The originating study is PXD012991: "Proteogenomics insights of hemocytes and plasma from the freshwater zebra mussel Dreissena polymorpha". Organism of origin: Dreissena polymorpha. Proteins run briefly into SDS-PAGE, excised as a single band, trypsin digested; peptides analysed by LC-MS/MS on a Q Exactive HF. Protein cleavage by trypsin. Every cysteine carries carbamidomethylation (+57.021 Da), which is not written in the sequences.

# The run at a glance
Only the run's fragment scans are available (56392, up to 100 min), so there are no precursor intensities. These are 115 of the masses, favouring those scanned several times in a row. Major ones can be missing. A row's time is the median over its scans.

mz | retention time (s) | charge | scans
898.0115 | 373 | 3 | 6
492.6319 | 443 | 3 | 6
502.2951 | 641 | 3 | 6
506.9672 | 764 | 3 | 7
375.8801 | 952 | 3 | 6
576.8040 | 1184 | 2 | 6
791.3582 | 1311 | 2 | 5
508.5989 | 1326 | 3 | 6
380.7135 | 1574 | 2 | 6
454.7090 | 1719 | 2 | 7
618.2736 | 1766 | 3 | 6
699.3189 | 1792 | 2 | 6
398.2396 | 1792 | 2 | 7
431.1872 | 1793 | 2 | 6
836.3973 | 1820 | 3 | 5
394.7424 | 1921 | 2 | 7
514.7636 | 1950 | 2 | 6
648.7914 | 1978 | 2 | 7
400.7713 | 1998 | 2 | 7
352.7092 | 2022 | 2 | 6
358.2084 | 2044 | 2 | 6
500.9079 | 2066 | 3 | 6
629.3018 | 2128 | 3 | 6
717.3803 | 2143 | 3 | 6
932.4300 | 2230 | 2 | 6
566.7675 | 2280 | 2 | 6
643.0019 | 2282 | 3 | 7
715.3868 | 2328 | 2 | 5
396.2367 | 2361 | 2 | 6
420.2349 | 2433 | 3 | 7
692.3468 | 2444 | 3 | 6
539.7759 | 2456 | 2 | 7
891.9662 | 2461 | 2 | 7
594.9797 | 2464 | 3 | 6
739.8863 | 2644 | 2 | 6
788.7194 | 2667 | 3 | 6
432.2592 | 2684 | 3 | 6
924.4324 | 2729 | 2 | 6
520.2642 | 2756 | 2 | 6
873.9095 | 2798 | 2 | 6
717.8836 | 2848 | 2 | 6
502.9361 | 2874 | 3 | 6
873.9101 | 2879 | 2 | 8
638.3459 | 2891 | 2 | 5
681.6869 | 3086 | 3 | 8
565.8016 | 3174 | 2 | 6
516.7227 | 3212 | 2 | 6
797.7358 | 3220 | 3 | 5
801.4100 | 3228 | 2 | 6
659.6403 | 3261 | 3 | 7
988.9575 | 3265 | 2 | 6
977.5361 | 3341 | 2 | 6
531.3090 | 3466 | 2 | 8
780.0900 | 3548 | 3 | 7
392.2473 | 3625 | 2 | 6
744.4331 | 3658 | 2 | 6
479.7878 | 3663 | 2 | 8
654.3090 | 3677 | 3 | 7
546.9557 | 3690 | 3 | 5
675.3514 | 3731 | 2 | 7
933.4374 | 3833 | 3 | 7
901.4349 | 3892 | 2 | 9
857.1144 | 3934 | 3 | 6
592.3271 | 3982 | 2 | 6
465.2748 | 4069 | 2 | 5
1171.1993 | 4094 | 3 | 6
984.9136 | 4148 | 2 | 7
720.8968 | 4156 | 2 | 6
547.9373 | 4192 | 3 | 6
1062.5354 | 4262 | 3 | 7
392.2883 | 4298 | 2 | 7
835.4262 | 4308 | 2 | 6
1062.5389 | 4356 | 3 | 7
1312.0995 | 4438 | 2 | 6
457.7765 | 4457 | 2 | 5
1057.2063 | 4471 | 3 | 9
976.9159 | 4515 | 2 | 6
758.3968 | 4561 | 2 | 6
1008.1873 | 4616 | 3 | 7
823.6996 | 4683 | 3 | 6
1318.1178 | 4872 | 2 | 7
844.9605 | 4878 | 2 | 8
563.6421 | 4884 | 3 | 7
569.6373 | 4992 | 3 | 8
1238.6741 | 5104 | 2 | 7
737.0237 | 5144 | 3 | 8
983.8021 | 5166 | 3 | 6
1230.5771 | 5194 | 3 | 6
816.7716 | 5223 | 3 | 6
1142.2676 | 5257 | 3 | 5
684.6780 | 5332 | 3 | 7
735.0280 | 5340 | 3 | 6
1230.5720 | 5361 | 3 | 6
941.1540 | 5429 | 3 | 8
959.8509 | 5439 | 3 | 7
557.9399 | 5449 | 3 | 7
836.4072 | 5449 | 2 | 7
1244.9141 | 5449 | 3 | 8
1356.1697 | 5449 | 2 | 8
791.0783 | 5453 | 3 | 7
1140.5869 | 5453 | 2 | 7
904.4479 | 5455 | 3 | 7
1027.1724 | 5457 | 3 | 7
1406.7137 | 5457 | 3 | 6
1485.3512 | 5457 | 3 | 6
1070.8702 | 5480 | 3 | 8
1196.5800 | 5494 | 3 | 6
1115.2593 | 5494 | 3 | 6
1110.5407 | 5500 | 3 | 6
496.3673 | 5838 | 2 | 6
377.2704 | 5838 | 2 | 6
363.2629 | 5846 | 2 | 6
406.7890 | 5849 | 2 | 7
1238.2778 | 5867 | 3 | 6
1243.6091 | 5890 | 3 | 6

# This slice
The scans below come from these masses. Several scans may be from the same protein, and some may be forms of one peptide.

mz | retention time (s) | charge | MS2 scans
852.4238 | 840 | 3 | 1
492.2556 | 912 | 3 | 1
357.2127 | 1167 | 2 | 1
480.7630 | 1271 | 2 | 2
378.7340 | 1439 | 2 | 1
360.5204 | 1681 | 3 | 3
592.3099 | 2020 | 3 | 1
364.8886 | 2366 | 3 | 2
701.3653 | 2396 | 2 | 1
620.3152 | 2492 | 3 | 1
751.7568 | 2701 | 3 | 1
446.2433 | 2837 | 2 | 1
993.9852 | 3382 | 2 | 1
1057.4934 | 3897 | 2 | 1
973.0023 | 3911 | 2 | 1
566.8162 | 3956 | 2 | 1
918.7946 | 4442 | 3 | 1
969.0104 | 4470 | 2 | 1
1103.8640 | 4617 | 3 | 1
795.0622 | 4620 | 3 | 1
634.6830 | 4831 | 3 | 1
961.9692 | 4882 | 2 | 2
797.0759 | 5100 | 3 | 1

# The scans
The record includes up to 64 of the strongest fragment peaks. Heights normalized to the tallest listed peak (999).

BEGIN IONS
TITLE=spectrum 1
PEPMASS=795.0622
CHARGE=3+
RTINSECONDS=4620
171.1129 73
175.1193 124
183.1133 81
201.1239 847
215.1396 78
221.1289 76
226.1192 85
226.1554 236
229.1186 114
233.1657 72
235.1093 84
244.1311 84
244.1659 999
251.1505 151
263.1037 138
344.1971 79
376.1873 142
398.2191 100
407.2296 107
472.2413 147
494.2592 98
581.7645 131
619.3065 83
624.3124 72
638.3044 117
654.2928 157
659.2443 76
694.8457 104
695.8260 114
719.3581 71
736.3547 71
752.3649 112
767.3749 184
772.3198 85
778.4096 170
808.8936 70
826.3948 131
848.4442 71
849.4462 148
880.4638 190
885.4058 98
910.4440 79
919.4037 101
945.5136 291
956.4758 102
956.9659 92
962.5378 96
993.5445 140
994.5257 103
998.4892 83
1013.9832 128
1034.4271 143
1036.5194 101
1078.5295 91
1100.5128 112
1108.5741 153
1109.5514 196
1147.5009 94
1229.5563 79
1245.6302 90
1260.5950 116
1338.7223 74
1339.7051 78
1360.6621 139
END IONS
Best match: DIKDFLYQDHDILLCSYPK
Certainty: 99%
Assignments:
y2 244.1659
y3 407.2296
y4 494.2592
y5 654.2928
y6 767.3749
y7 880.4638
y8 993.5445
y9 1108.5741
y10 1245.6302
y11 1360.6621
y13^2 826.3948
y15^2 956.4758
y16^2 1013.9832
b2 229.1186
b4 472.2413
b5 619.3065
b10^2 638.3044
b12^2 752.3649
y2-H2O 226.1554
y12-NH3^2 736.3547
a2 201.1239
int. DF-CO 235.1093
int. KD 244.1311
int. DF 263.1037
int. DFL 376.1873

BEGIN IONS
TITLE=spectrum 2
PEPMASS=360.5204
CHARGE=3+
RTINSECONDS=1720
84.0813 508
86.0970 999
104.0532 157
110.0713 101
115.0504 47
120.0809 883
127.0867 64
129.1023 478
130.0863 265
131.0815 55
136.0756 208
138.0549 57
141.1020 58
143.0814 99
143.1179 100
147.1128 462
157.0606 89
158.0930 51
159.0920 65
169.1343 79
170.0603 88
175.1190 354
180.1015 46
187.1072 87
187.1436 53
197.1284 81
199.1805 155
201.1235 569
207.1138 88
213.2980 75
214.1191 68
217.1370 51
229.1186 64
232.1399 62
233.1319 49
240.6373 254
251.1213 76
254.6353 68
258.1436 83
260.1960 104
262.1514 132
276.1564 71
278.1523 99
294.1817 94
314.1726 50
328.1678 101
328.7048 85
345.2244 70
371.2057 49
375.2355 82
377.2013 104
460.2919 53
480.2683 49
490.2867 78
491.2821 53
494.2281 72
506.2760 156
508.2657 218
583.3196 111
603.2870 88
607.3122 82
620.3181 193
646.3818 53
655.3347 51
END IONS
Best match: VRDHFMFK
Certainty: 99%
Assignments:
y1 147.1128
y2 294.1817
b3 371.2057
b4 508.2657
b4^2 254.6353
b5 655.3347
b5^2 328.1678
y1-H2O 129.1023
y1-NH3 130.0863
b2-NH3^2 120.0809
a4 480.2683
immonium K-NH3 84.0813
immonium M 104.0532
immonium H 110.0713

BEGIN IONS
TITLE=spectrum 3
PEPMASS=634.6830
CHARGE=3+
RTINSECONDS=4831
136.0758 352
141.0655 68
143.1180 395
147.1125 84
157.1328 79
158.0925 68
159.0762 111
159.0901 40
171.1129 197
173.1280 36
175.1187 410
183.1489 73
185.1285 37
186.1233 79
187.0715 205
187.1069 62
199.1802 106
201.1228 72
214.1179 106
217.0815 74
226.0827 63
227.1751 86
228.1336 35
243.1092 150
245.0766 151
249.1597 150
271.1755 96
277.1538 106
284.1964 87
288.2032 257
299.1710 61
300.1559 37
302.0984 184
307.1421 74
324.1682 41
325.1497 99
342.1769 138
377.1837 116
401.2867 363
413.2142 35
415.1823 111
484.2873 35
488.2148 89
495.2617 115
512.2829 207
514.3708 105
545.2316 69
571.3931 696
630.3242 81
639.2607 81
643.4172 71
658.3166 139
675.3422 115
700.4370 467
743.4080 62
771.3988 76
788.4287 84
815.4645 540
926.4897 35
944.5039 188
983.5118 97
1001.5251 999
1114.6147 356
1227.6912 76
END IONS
Best match: GIQNVYILGEDEGLILR
Certainty: 99%
Assignments:
y1 175.1187
y2 288.2032
y3 401.2867
y4 514.3708
y5 571.3931
y6 700.4370
y7 815.4645
y8 944.5039
y9 1001.5251
y10 1114.6147
y11 1227.6912
b2 171.1129
b3 299.1710
b4 413.2142
b5 512.2829
b6 675.3422
b7 788.4287
y1-NH3 158.0925
y8-H2O 926.4897
y9-H2O 983.5118
b6-NH3 658.3166
b7-NH3 771.3988
a2 143.1180
a3 271.1755
a5 484.2873
int. GE-CO 159.0762
int. NV-CO 186.1233
int. GE 187.0715
int. IL-CO 199.1802
int. NV 214.1179
int. ED-CO 217.0815
int. IL 227.1751
int. QN 243.1092
int. ED 245.0766
int. YI-CO 249.1597
int. YI 277.1538
int. ILG 284.1964
int. LGE 300.1559
int. GED 302.0984
int. QNV 342.1769
int. NVY 377.1837
int. LGED 415.1823
immonium Y 136.0758

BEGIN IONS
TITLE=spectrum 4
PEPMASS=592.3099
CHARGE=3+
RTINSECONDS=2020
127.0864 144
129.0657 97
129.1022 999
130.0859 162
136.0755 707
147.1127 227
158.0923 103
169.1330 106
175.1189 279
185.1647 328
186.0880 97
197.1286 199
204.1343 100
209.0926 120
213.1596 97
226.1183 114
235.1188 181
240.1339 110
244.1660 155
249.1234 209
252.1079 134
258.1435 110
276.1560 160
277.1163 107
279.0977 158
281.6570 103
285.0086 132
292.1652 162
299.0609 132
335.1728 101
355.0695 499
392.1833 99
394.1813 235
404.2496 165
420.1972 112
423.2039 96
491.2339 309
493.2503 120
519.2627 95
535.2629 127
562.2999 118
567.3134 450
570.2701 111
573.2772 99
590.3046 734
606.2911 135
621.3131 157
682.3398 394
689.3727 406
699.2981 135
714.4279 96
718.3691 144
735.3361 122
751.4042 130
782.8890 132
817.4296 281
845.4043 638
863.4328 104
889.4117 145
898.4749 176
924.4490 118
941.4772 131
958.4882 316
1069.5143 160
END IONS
Best match: VPHNAAVQIYDYKEK
Certainty: 99%
Assignments:
y1 147.1127
y2 276.1560
y3 404.2496
y4 567.3134
y5 682.3398
y6 845.4043
y6^2 423.2039
y7 958.4882
b2 197.1286
b5 519.2627
b6 590.3046
b7 689.3727
b8 817.4296
y1-H2O 129.1022
y1-NH3 130.0859
y2-H2O 258.1435
y8-NH3 1069.5143
y8-NH3^2 535.2629
b6-NH3 573.2772
a2 169.1330
int. NA-CO 158.0923
int. NA 186.0880
int. PH 235.1188
int. HN 252.1079
int. YD 279.0977
int. YK 292.1652
int. IYD 392.1833
int. HNAA 394.1813
int. PHNA 420.1972
int. PHNAA 491.2339
immonium Y 136.0755

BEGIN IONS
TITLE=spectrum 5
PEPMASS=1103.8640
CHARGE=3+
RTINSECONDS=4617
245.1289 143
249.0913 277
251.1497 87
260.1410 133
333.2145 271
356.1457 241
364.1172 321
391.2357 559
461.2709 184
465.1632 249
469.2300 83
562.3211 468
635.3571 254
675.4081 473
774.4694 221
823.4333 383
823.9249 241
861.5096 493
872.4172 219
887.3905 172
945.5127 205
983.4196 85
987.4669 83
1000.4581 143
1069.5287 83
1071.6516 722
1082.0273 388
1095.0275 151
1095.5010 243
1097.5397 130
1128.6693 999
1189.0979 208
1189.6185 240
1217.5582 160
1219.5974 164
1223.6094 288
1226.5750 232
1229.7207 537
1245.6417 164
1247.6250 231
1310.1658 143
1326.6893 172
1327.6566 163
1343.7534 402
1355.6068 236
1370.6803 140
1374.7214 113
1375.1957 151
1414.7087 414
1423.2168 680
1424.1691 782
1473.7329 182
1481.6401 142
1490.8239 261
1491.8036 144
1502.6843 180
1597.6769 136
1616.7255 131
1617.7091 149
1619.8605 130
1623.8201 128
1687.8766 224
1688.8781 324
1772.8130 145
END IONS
Best match: SEM(+15.99)TPEELSQREQEEFNTGPLSVLTQSVK
Certainty: 99%
Assignments:
y3 333.2145
y4 461.2709
y5 562.3211
y6 675.4081
y7 774.4694
y8 861.5096
y10 1071.6516
y11 1128.6693
y12 1229.7207
y13 1343.7534
y14 1490.8239
y15 1619.8605
y21^2 1189.0979
y22^2 1245.6417
y23^2 1310.1658
y25^2 1423.2168
y26^2 1473.7329
b3 364.1172
b4 465.1632
y25-NH3^2 1414.7087
int. M(+15.99)T 249.0913
int. PEE 356.1457
int. PEEL 469.2300

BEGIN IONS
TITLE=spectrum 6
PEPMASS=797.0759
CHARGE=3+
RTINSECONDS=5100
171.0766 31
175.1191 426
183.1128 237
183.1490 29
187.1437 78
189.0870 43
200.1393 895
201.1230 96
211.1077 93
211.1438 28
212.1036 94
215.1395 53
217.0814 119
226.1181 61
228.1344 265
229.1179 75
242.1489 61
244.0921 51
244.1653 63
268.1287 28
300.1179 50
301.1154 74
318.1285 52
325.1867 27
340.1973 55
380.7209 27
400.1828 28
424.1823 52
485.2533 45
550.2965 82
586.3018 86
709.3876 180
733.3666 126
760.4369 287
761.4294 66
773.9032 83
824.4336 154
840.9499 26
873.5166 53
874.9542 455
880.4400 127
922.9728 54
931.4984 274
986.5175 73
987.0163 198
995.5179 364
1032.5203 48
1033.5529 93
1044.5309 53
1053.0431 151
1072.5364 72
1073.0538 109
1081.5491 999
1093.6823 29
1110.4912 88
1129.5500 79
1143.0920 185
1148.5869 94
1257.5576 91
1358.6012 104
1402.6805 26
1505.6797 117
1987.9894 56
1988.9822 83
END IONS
Best match: NLGDQLTTELRDCLPIFLDR
Certainty: 99%
Assignments:
y1 175.1191
y4 550.2965
y6 760.4369
y6^2 380.7209
y7 873.5166
y8 1033.5529
y9 1148.5869
y11^2 709.3876
y12^2 773.9032
y13^2 824.4336
y14^2 874.9542
y15^2 931.4984
y16^2 995.5179
y17^2 1053.0431
y18^2 1081.5491
b2 228.1344
b4 400.1828
y15-NH3^2 922.9728
y16-H2O^2 986.5175
y16-NH3^2 987.0163
y17-NH3^2 1044.5309
y18-H2O^2 1072.5364
b2-NH3 211.1077
b3-NH3 268.1287
a2 200.1393
int. LP-CO 183.1490
int. LT-CO 187.1437
int. LD-CO 201.1230
int. LP 211.1438
int. LT 215.1395
int. LD 229.1179
int. QL 242.1489
int. DQ 244.0921
int. GDQ 301.1154

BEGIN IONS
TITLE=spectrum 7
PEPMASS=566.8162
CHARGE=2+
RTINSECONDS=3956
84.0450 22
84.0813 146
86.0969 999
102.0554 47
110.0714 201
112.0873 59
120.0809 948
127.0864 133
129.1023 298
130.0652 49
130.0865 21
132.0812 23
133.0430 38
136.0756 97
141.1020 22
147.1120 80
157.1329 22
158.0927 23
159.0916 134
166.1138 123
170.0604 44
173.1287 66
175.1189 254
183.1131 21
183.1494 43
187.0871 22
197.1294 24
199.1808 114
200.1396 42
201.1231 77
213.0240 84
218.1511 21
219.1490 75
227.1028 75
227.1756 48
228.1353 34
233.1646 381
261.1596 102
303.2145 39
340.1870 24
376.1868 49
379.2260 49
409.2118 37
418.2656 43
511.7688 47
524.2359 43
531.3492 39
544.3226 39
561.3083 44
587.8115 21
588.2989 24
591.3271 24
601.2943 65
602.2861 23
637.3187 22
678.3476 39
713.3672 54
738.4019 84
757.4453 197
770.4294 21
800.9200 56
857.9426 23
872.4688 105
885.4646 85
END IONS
Best match: FLDPELSLAK
Certainty: 99%
Assignments:
y1 147.1120
y2 218.1511
y4 418.2656
y5 531.3492
y7 757.4453
y7^2 379.2260
y8 872.4688
b2 261.1596
b3 376.1868
b5 602.2861
y1-H2O 129.1023
y1-NH3 130.0865
y2-H2O 200.1396
y2-NH3 201.1231
a2 233.1646
int. PE 227.1028
int. PEL 340.1870
immonium E-H2O 84.0450
immonium K-NH3 84.0813
immonium L/I 86.0969
immonium E 102.0554
immonium F 120.0809

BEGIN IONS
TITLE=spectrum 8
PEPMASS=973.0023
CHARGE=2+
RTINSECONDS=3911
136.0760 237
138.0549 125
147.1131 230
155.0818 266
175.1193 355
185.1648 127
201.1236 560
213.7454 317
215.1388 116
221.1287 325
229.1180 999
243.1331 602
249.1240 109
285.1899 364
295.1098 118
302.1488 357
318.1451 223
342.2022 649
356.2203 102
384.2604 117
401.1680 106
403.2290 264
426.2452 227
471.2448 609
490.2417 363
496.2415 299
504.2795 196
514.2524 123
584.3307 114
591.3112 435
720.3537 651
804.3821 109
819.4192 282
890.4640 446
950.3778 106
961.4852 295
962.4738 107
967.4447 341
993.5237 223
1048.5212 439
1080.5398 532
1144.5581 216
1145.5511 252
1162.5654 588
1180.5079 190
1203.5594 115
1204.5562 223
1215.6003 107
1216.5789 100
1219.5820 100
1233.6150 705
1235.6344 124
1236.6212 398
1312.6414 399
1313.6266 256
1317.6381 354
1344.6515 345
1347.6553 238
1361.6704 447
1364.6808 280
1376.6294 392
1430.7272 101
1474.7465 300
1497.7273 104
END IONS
Best match: DLLELQANSAAVESTGQAK
Certainty: 99%
Assignments:
y1 147.1131
y4 403.2290
y5 504.2795
y6 591.3112
y7 720.3537
y8 819.4192
y9 890.4640
y10 961.4852
y11 1048.5212
y12 1162.5654
y13 1233.6150
y14 1361.6704
y15 1474.7465
b2 229.1180
b3 342.2022
b4 471.2448
b5 584.3307
y12-H2O 1144.5581
y12-NH3 1145.5511
y13-H2O 1215.6003
y13-NH3 1216.5789
y14-NH3 1344.6515
a2 201.1236
int. LE-CO 215.1388
int. LE 243.1331
int. LLE 356.2203

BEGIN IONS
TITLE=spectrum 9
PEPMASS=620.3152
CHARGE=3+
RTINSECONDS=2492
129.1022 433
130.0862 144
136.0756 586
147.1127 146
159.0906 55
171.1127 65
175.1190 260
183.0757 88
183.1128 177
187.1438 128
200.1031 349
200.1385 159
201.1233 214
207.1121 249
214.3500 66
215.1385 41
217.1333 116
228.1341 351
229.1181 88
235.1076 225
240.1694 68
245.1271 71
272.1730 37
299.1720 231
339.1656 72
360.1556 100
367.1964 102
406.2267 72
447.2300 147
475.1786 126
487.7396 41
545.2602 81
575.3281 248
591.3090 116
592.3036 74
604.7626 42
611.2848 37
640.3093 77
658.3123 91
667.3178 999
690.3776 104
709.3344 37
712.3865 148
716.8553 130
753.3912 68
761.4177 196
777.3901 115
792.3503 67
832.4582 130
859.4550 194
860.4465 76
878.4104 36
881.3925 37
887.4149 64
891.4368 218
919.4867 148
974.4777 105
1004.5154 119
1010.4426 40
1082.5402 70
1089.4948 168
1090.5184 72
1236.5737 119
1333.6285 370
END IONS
Best match: GAVAQVPFDDFHKNSAR
Certainty: 90%
Assignments:
y1 175.1190
y4 447.2300
y5 575.3281
y6 712.3865
y7 859.4550
y8 974.4777
y8^2 487.7396
y9 1089.4948
y9^2 545.2602
y10 1236.5737
y11 1333.6285
y11^2 667.3178
y12^2 716.8553
b3 228.1341
b4 299.1720
y11-H2O^2 658.3123
b8-NH3 753.3912
a3 200.1385
int. AV 171.1127
int. AQ 200.1031
int. PF-CO 217.1333
int. PF 245.1271
int. PFD 360.1556
int. PFDD 475.1786

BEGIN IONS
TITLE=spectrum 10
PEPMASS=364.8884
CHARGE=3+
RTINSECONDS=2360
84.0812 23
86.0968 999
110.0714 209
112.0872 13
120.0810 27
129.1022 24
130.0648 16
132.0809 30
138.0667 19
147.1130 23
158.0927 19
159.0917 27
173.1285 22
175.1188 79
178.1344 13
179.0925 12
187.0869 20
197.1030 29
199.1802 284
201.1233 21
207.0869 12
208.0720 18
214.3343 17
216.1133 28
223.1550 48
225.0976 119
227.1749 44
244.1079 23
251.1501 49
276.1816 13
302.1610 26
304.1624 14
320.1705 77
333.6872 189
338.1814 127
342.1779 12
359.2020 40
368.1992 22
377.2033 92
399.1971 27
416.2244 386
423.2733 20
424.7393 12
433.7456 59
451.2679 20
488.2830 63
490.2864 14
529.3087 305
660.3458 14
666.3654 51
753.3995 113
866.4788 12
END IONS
Best match: IILSHLGPSR
Certainty: 99%
Assignments:
y1 175.1188
y3 359.2020
y4 416.2244
y5 529.3087
y6 666.3654
y6^2 333.6872
y7 753.3995
y7^2 377.2033
y8 866.4788
y8^2 433.7456
y9^2 490.2864
b2 227.1749
y1-NH3 158.0927
y3-NH3 342.1779
y4-NH3 399.1971
y7-H2O^2 368.1992
y8-H2O^2 424.7393
a2 199.1802
int. LS-CO 173.1285
int. SH-CO 197.1030
int. LS 201.1233
int. SH-H2O 207.0869
int. HL-CO 223.1550
int. SH 225.0976
int. HL 251.1501
int. LSH-H2O 320.1705
int. LSH 338.1814
int. ILSH 451.2679
immonium L/I 86.0968
immonium H 110.0714
immonium R-NH3 112.0872

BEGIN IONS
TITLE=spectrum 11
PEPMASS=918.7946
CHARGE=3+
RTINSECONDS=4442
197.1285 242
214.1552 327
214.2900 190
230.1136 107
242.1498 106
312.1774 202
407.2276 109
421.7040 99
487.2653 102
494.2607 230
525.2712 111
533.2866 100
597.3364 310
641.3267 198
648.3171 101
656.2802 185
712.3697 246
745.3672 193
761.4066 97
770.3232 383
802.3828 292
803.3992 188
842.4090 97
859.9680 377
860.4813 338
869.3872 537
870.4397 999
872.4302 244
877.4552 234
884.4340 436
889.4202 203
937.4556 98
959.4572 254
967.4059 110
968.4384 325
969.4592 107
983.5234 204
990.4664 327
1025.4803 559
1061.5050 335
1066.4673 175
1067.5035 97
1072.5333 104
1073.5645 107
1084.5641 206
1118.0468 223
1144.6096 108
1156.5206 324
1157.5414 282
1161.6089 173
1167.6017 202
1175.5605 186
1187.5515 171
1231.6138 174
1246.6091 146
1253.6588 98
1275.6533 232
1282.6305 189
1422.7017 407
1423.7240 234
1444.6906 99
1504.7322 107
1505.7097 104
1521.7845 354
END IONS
Best match: FKQM(+15.99)VDAIGASTLQ(+0.98)AIATSGPDMQVR picked at isotope +2
Certainty: 55%
Lower-ranked matches: FKQ(+0.98)M(+15.99)VDAIGASTLQAIATSGPDMQVR picked at isotope +2, 25%; FKQM(+15.99)VDAIGASTLQAIATSGPDMQVR picked at isotope +3, 10%
Either deamidation, or the instrument picked a heavier isotope.
Assignments, taking the likeliest candidate:
y4 533.2866
y5 648.3171
y6 745.3672
y7 802.3828
y8 889.4202
y9 990.4664
y10 1061.5050
b4-CH4SO 487.2653

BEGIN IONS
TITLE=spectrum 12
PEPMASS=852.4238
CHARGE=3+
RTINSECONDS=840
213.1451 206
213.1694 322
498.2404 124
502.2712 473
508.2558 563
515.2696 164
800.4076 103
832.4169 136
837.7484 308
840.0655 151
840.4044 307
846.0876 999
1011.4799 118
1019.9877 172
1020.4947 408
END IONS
Best match: no reliable match

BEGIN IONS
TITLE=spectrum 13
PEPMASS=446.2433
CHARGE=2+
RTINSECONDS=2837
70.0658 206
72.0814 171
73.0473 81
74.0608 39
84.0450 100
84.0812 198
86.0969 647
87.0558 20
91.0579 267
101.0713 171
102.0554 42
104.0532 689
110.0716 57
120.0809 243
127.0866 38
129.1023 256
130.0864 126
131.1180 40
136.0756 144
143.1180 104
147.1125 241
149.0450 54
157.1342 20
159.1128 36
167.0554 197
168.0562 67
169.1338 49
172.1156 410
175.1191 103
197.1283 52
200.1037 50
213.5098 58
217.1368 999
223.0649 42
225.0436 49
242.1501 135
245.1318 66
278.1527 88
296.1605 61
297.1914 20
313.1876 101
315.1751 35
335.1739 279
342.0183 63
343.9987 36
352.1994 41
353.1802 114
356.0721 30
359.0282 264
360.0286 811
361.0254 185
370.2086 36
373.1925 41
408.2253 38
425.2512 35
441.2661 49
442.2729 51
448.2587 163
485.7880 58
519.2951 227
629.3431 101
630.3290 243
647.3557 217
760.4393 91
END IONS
Best match: MLQALGMK
Certainty: 99%
Assignments:
y1 147.1125
y2 278.1527
y3 335.1739
y4 448.2587
y5 519.2951
y6 647.3557
y7 760.4393
b2 245.1318
b3 373.1925
y1-H2O 129.1023
y1-NH3 130.0864
y6-NH3 630.3290
a2 217.1368
int. QA 200.1037
int. LQ 242.1501
int. LQA 313.1876
int. QALG 370.2086
immonium Q-NH3 84.0450
immonium K-NH3 84.0812
immonium L/I 86.0969
immonium Q 101.0713
immonium M 104.0532

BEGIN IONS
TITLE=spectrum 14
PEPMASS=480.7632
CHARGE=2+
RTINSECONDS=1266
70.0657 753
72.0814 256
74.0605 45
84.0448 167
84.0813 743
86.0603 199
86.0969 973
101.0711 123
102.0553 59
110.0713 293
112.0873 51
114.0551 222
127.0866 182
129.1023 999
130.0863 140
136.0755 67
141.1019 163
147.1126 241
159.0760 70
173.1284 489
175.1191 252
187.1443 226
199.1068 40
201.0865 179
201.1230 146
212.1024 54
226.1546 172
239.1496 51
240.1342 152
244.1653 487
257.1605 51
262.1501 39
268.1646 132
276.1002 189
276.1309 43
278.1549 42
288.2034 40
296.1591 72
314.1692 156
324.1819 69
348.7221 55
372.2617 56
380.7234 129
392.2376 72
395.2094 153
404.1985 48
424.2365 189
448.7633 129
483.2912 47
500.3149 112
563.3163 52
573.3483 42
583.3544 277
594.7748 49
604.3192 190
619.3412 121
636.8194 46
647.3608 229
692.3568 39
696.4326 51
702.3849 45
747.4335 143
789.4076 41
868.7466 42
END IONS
Best match: (+42.01)-ASLM(+15.99)QKPK
Certainty: 99%
Assignments:
y1 147.1126
y2 244.1653
y3 372.2617
y4 500.3149
y5 647.3608
y5^2 324.1819
y6^2 380.7234
y7^2 424.2365
b1 114.0551
b2 201.0865
b3 314.1692
y1-H2O 129.1023
y1-NH3 130.0863
y2-H2O 226.1546
y4-NH3 483.2912
y5-CH4SO 583.3544
y6-CH4SO^2 348.7221
y7-CH4SO^2 392.2376
b3-H2O 296.1591
a1 86.0603
prec-CH4SO^2 448.7633
int. M(+15.99)QK 404.1985
immonium P 70.0657
immonium Q-NH3 84.0448
immonium K-NH3 84.0813
immonium L/I 86.0969
immonium Q 101.0711

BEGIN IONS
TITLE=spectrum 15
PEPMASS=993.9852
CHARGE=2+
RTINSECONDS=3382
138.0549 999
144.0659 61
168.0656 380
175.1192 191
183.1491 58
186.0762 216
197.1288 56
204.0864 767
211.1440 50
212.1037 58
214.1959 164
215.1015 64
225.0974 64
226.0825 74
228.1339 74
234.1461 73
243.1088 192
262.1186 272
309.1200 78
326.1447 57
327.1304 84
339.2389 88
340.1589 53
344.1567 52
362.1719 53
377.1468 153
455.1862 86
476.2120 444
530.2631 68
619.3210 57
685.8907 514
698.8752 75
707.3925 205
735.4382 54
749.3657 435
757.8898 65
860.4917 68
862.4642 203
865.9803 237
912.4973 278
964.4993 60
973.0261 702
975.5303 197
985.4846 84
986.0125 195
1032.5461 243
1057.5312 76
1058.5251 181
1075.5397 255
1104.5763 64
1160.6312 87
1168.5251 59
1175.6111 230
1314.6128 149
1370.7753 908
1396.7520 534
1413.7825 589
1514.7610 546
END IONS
Best match: QNTEPNQAELLGEDTLSK
Certainty: 99%
Assignments:
y2 234.1461
y7 749.3657
y8 862.4642
y9 975.5303
y10 1104.5763
y11 1175.6111
y14 1514.7610
y14^2 757.8898
b2 243.1088
b3 344.1567
b2-H2O 225.0974
b2-NH3 226.0825
b3-H2O 326.1447
b3-NH3 327.1304
b4-H2O 455.1862
prec-NH3^2 985.4846
int. PNQ 340.1589

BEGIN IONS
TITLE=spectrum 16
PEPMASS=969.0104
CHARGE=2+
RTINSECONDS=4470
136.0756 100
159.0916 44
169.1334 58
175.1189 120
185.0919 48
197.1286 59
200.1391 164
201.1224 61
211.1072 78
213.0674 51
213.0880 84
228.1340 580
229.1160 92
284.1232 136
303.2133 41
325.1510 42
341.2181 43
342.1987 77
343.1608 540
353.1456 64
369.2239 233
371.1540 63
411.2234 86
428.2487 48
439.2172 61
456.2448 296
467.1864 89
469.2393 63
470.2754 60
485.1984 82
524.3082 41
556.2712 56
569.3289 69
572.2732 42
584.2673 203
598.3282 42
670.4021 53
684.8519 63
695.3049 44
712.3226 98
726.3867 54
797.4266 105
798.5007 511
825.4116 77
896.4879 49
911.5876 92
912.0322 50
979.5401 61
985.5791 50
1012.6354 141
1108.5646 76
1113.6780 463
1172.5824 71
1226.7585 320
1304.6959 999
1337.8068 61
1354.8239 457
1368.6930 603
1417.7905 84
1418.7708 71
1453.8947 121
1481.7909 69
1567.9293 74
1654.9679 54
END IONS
Best match: NLDLLPVEM(+15.99)VAQQTPPR
Certainty: 99%
Assignments:
y1 175.1189
y3 369.2239
y4 470.2754
y5 598.3282
y6 726.3867
y7 797.4266
y8 896.4879
y10 1172.5824
y12 1368.6930
y12^2 684.8519
b2 228.1340
b3 343.1608
b4 456.2448
b5 569.3289
y12-CH4SO 1304.6959
b2-NH3 211.1072
b3-H2O 325.1510
b4-NH3 439.2172
a2 200.1391
a4 428.2487
int. PVEM(+15.99)V 572.2732

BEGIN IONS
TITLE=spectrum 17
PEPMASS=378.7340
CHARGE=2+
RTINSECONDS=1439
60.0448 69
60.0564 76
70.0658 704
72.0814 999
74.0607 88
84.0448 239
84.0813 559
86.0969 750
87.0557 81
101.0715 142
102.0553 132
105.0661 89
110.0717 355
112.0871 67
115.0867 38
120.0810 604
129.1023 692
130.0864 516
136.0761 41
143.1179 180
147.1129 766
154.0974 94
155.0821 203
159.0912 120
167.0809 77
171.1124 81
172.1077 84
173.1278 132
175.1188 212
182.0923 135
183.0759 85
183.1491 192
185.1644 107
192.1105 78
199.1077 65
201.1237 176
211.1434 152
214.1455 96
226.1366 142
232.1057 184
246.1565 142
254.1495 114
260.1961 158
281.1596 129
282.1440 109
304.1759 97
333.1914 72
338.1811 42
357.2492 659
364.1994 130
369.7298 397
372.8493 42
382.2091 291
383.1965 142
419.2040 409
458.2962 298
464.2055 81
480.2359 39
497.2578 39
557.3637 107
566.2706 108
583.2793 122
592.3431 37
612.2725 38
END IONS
Best match: QAVTPLK
Certainty: 99%
Assignments:
y1 147.1129
y2 260.1961
y3 357.2492
y4 458.2962
y5 557.3637
y1-H2O 129.1023
y1-NH3 130.0864
b2-H2O 182.0923
b2-NH3 183.0759
b3-H2O 281.1596
b3-NH3 282.1440
b4-H2O 382.2091
b6-H2O 592.3431
a1 101.0715
a2 172.1077
prec-H2O^2 369.7298
int. AV-CO 143.1179
int. AV 171.1124
int. VT-CO 173.1278
int. PL-CO 183.1491
int. TP 199.1077
int. VT 201.1237
int. PL 211.1434
immonium P 70.0658
immonium V 72.0814
immonium T 74.0607
immonium Q-NH3 84.0448
immonium K-NH3 84.0813
immonium L/I 86.0969

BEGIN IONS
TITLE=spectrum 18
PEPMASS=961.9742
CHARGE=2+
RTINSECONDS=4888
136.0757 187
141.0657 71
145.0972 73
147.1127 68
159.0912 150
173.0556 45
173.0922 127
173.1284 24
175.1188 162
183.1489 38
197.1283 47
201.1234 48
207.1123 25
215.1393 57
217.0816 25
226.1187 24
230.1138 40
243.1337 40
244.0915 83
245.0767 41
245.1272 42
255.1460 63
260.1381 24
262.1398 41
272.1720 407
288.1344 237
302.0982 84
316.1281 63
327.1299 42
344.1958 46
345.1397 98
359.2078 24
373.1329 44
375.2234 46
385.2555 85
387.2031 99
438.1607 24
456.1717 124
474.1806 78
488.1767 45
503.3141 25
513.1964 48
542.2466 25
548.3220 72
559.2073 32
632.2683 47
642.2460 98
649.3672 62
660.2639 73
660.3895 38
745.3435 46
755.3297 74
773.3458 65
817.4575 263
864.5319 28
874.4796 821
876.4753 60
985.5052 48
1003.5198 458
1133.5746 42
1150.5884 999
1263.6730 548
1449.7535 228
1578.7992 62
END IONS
Best match: TAGDEWLFEGPATYIPR
Certainty: 90%
Assignments:
y1 175.1188
y2 272.1720
y3 385.2555
y4 548.3220
y5 649.3672
y7 817.4575
y8 874.4796
y9 1003.5198
y10 1150.5884
y11 1263.6730
y12 1449.7535
y13 1578.7992
b2 173.0922
b3 230.1138
b4 345.1397
b5 474.1806
b6 660.2639
b7 773.3458
y2-NH3 255.1460
y9-H2O 985.5052
b4-H2O 327.1299
b5-H2O 456.1717
b6-H2O 642.2460
b7-H2O 755.3297
a2 145.0972
a6 632.2683
int. GD 173.0556
int. DE-CO 217.0816
int. GPA 226.1187
int. AGD 244.0915
int. DE 245.0767
int. EW-CO 288.1344
int. GDE 302.0982
int. EW 316.1281
int. AGDE 373.1329
int. GDEW 488.1767
immonium Y 136.0757
immonium W 159.0912

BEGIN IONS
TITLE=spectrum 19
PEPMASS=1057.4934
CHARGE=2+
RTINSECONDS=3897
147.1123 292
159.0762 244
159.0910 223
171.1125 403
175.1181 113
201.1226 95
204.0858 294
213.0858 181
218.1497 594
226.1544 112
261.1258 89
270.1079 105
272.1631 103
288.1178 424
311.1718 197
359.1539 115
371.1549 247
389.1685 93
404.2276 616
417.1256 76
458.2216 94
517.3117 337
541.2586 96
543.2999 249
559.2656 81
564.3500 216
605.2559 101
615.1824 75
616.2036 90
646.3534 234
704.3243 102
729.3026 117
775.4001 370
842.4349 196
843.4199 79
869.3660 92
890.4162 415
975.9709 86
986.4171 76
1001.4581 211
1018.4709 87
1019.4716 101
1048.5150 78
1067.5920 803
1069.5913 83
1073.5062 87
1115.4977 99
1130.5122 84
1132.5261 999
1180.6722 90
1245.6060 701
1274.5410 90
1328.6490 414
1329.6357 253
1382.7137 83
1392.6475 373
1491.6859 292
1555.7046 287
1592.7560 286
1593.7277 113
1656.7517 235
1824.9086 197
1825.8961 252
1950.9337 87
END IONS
Best match: AVTGETYM(+15.99)INQDEELWAK
Certainty: 99%
Assignments:
y1 147.1123
y2 218.1497
y3 404.2276
y4 517.3117
y5 646.3534
y6 775.4001
y7 890.4162
y8 1018.4709
y9 1132.5261
y10 1245.6060
y11 1392.6475
y12 1555.7046
y13 1656.7517
b2 171.1125
b3 272.1631
b5 458.2216
b6 559.2656
b8 869.3660
y2-NH3 201.1226
y8-NH3 1001.4581
y9-NH3 1115.4977
y11-CH4SO 1328.6490
y13-CH4SO 1592.7560
b4-H2O 311.1718
b6-H2O 541.2586
b7-H2O 704.3243
int. TG 159.0762
int. M(+15.99)I 261.1258
int. TGE-H2O 270.1079
int. TGE 288.1178
int. TGET 389.1685
immonium W 159.0910
y8 M+1 1019.4716

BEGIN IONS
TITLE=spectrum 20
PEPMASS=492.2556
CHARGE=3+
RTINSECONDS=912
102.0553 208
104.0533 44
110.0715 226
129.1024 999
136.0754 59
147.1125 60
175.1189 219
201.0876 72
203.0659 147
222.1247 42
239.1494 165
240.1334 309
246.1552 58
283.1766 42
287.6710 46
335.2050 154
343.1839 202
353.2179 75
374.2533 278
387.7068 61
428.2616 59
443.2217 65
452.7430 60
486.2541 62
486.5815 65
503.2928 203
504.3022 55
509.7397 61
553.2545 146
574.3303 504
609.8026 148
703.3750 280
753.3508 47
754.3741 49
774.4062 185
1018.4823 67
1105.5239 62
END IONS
Best match: QKISDEAEAEKAR
Certainty: 99%
Assignments:
y1 175.1189
y2 246.1552
y3 374.2533
y4 503.2928
y5 574.3303
y5^2 287.6710
y6 703.3750
y7 774.4062
y7^2 387.7068
y9 1018.4823
y9^2 509.7397
y10 1105.5239
y10^2 553.2545
y11^2 609.8026
y6-H2O^2 343.1839
y8-H2O^2 443.2217
b2-H2O 239.1494
b2-NH3 240.1334
b3-NH3 353.2179
b7-H2O 754.3741
prec-H2O^3 486.2541
prec-NH3^3 486.5815
int. EA 201.0876
int. SD 203.0659
immonium E 102.0553

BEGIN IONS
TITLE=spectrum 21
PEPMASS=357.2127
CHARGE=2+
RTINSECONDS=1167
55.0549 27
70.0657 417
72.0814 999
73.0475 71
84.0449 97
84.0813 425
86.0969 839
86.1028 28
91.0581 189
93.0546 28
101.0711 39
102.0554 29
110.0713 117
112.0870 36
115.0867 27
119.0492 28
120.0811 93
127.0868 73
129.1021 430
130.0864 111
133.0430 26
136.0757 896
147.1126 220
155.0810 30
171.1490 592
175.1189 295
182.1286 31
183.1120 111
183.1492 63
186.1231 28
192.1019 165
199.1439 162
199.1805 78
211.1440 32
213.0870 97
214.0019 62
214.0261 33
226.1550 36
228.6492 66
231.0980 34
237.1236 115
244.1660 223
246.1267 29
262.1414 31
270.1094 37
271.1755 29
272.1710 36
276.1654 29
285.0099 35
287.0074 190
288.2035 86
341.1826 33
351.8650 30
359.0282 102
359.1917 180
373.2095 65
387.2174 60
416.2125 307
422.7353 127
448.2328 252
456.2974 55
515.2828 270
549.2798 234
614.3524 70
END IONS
Best match: VVVGPDK
Certainty: 99%
Assignments:
y1 147.1126
y2 262.1414
y3 359.1917
y4 416.2125
y5 515.2828
y6 614.3524
b2 199.1439
y1-H2O 129.1021
y1-NH3 130.0864
y3-H2O 341.1826
a2 171.1490
int. GPD 270.1094
immonium P 70.0657
immonium V 72.0814
immonium K-NH3 84.0813

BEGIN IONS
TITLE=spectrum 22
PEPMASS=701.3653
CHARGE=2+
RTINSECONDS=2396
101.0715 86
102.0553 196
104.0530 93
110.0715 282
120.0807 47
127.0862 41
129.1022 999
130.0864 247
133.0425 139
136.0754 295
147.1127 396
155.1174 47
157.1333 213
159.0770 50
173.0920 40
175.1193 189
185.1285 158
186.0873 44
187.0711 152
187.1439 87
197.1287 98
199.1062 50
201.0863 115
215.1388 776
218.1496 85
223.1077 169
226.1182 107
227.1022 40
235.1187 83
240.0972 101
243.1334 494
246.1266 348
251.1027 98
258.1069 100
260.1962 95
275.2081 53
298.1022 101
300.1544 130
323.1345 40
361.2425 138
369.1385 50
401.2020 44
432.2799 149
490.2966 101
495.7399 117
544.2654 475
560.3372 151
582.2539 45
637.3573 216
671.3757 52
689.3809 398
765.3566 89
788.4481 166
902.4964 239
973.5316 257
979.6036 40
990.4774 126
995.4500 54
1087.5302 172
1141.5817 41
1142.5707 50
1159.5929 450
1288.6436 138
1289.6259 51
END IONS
Best match: IEGEANVEQATLK
Certainty: 99%
Assignments:
y1 147.1127
y2 260.1962
y3 361.2425
y4 432.2799
y5 560.3372
y6 689.3809
y7 788.4481
y8 902.4964
y9 973.5316
y11 1159.5929
y12 1288.6436
b2 243.1334
b3 300.1544
y1-H2O 129.1022
y1-NH3 130.0864
y6-H2O 671.3757
y11-H2O 1141.5817
y11-NH3 1142.5707
a2 215.1388
int. EG-CO 159.0770
int. AT 173.0920
int. AN 186.0873
int. EG 187.0711
int. EA 201.0863
int. EQ-H2O 240.0972
int. EQ 258.1069
immonium Q 101.0715
immonium E 102.0553

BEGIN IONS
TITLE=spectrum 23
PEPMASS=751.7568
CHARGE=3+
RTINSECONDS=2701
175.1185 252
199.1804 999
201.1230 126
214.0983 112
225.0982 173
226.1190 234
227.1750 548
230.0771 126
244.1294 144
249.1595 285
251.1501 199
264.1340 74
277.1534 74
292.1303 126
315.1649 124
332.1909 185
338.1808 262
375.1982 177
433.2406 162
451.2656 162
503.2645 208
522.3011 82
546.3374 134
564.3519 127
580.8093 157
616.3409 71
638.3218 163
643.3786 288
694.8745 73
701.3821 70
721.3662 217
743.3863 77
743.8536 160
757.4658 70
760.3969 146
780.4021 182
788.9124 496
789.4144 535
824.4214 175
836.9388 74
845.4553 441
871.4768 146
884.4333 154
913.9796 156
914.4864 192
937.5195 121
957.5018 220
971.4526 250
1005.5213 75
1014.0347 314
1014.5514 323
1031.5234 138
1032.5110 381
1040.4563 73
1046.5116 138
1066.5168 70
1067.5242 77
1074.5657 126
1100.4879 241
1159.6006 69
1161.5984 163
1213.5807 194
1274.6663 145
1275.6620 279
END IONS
Relative to scan 10, the neutral mass is about 1160.61 Da heavier. Recurring here: scan 10's b2. Shifted by that mass, divided by the ion's charge: scan 10's y6^2 to 913.9796 (y17^2 here), y7^2 to 957.5018 (y18^2 here), y8^2 to 1014.0347 (y19^2 here).
Best match: IILSHLGPSRLPTDHLQNGGK
Certainty: 99%
Assignments:
y4 375.1982
y5 503.2645
y6 616.3409
y10 1066.5168
y14^2 760.3969
y15^2 788.9124
y16^2 845.4553
y17^2 913.9796
y18^2 957.5018
y19^2 1014.0347
b2 227.1750
b5 564.3519
y3-NH3 244.1294
y11-H2O 1161.5984
y15-NH3^2 780.4021
y16-NH3^2 836.9388
y19-NH3^2 1005.5213
b5-H2O 546.3374
a2 199.1804
int. LSH 338.1808
int. ILSH 451.2656
y15^2 M+1 789.4144
y17^2 M+1 914.4864
y10 M+1 1067.5242
Likely co-fragmented peptide: ILDKCDLPLTGQK, 2+, precursor 750.91. Ions: y3 332.1909, y4 433.2406, y6 643.3786, y9 1031.5234

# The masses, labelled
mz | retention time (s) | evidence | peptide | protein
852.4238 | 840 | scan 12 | unassigned | -
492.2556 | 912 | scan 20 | QKISDEAEAEKAR | Major vault protein (A0A9D4MVN2)
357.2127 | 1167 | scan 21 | VVVGPDK | Major vault protein (A0A9D4MVN2)
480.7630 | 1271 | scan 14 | (+42.01)-ASLM(+15.99)QKPK | Small nuclear ribonucleoprotein Sm D2 (A0A9D4L5L1)
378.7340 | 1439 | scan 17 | QAVTPLK | Major vault protein (A0A9D4MVN2)
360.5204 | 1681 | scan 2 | VRDHFMFK | Major vault protein (A0A9D4MVN2)
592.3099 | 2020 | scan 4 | VPHNAAVQIYDYKEK | Major vault protein (A0A9D4MVN2)
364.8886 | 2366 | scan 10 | IILSHLGPSR | Sulfotransferase domain-containing protein (A0A9D4J975)
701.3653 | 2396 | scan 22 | IEGEANVEQATLK | a variant or close relative of Major vault protein (A0A9D4MVN2)
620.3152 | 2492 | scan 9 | GAVAQVPFDDFHKNSAR | Major vault protein (A0A9D4MVN2)
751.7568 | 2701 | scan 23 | IILSHLGPSRLPTDHLQNGGK | Sulfotransferase domain-containing protein (A0A9D4J975)
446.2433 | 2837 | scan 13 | MLQALGMK | Major vault protein (A0A9D4MVN2)
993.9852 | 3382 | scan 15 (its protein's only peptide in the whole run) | QNTEPNQAELLGEDTLSK | DH domain-containing protein (A0A9D3YML8) (rests on one peptide)
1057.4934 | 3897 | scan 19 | AVTGETYM(+15.99)INQDEELWAK | Major vault protein (A0A9D4MVN2)
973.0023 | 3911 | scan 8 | DLLELQANSAAVESTGQAK | a variant or close relative of Major vault protein (A0A9D4MVN2)
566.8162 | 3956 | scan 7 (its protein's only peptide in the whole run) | FLDPELSLAK | Uncharacterized protein (A0A9D4IEK4) (rests on one peptide)
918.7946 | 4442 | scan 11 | FKQM(+15.99)VDAIGASTLQ(+0.98)AIATSGPDMQVR picked at isotope +2 (uncertain) | Major vault protein (A0A9D4MVN2)
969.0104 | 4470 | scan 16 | NLDLLPVEM(+15.99)VAQQTPPR | Sulfotransferase domain-containing protein (A0A9D4J975)
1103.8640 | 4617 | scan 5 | SEM(+15.99)TPEELSQREQEEFNTGPLSVLTQSVK | Small nuclear ribonucleoprotein Sm D2 (A0A9D4L5L1)
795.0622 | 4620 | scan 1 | DIKDFLYQDHDILLCSYPK | Sulfotransferase domain-containing protein (A0A9D4J975)
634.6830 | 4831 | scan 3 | GIQNVYILGEDEGLILR | Major vault protein (A0A9D4MVN2)
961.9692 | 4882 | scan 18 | TAGDEWLFEGPATYIPR | Major vault protein (A0A9D4MVN2)
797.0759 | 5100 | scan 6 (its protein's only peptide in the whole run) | NLGDQLTTELRDCLPIFLDR | Uncharacterized protein (A0A9D4NNU3) (rests on one peptide)

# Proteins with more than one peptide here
- Scans 1, 10, 16 and 23: 4 peptides of Sulfotransferase domain-containing protein (DPMN_154542, A0A9D4J975). These scans cover residues 41-59 and 88-125 of its 286 residues.
- Scans 2, 3, 4, 8, 9, 11, 13, 17, 18, 19, 20, 21 and 22: 13 peptides of Major vault protein (DPMN_006608, A0A9D4MVN2) or of its close relatives.
- Scans 5 and 14: 2 peptides of Small nuclear ribonucleoprotein Sm D2 (DPMN_094734, A0A9D4L5L1). These scans cover residues 2-38 of its 119 residues.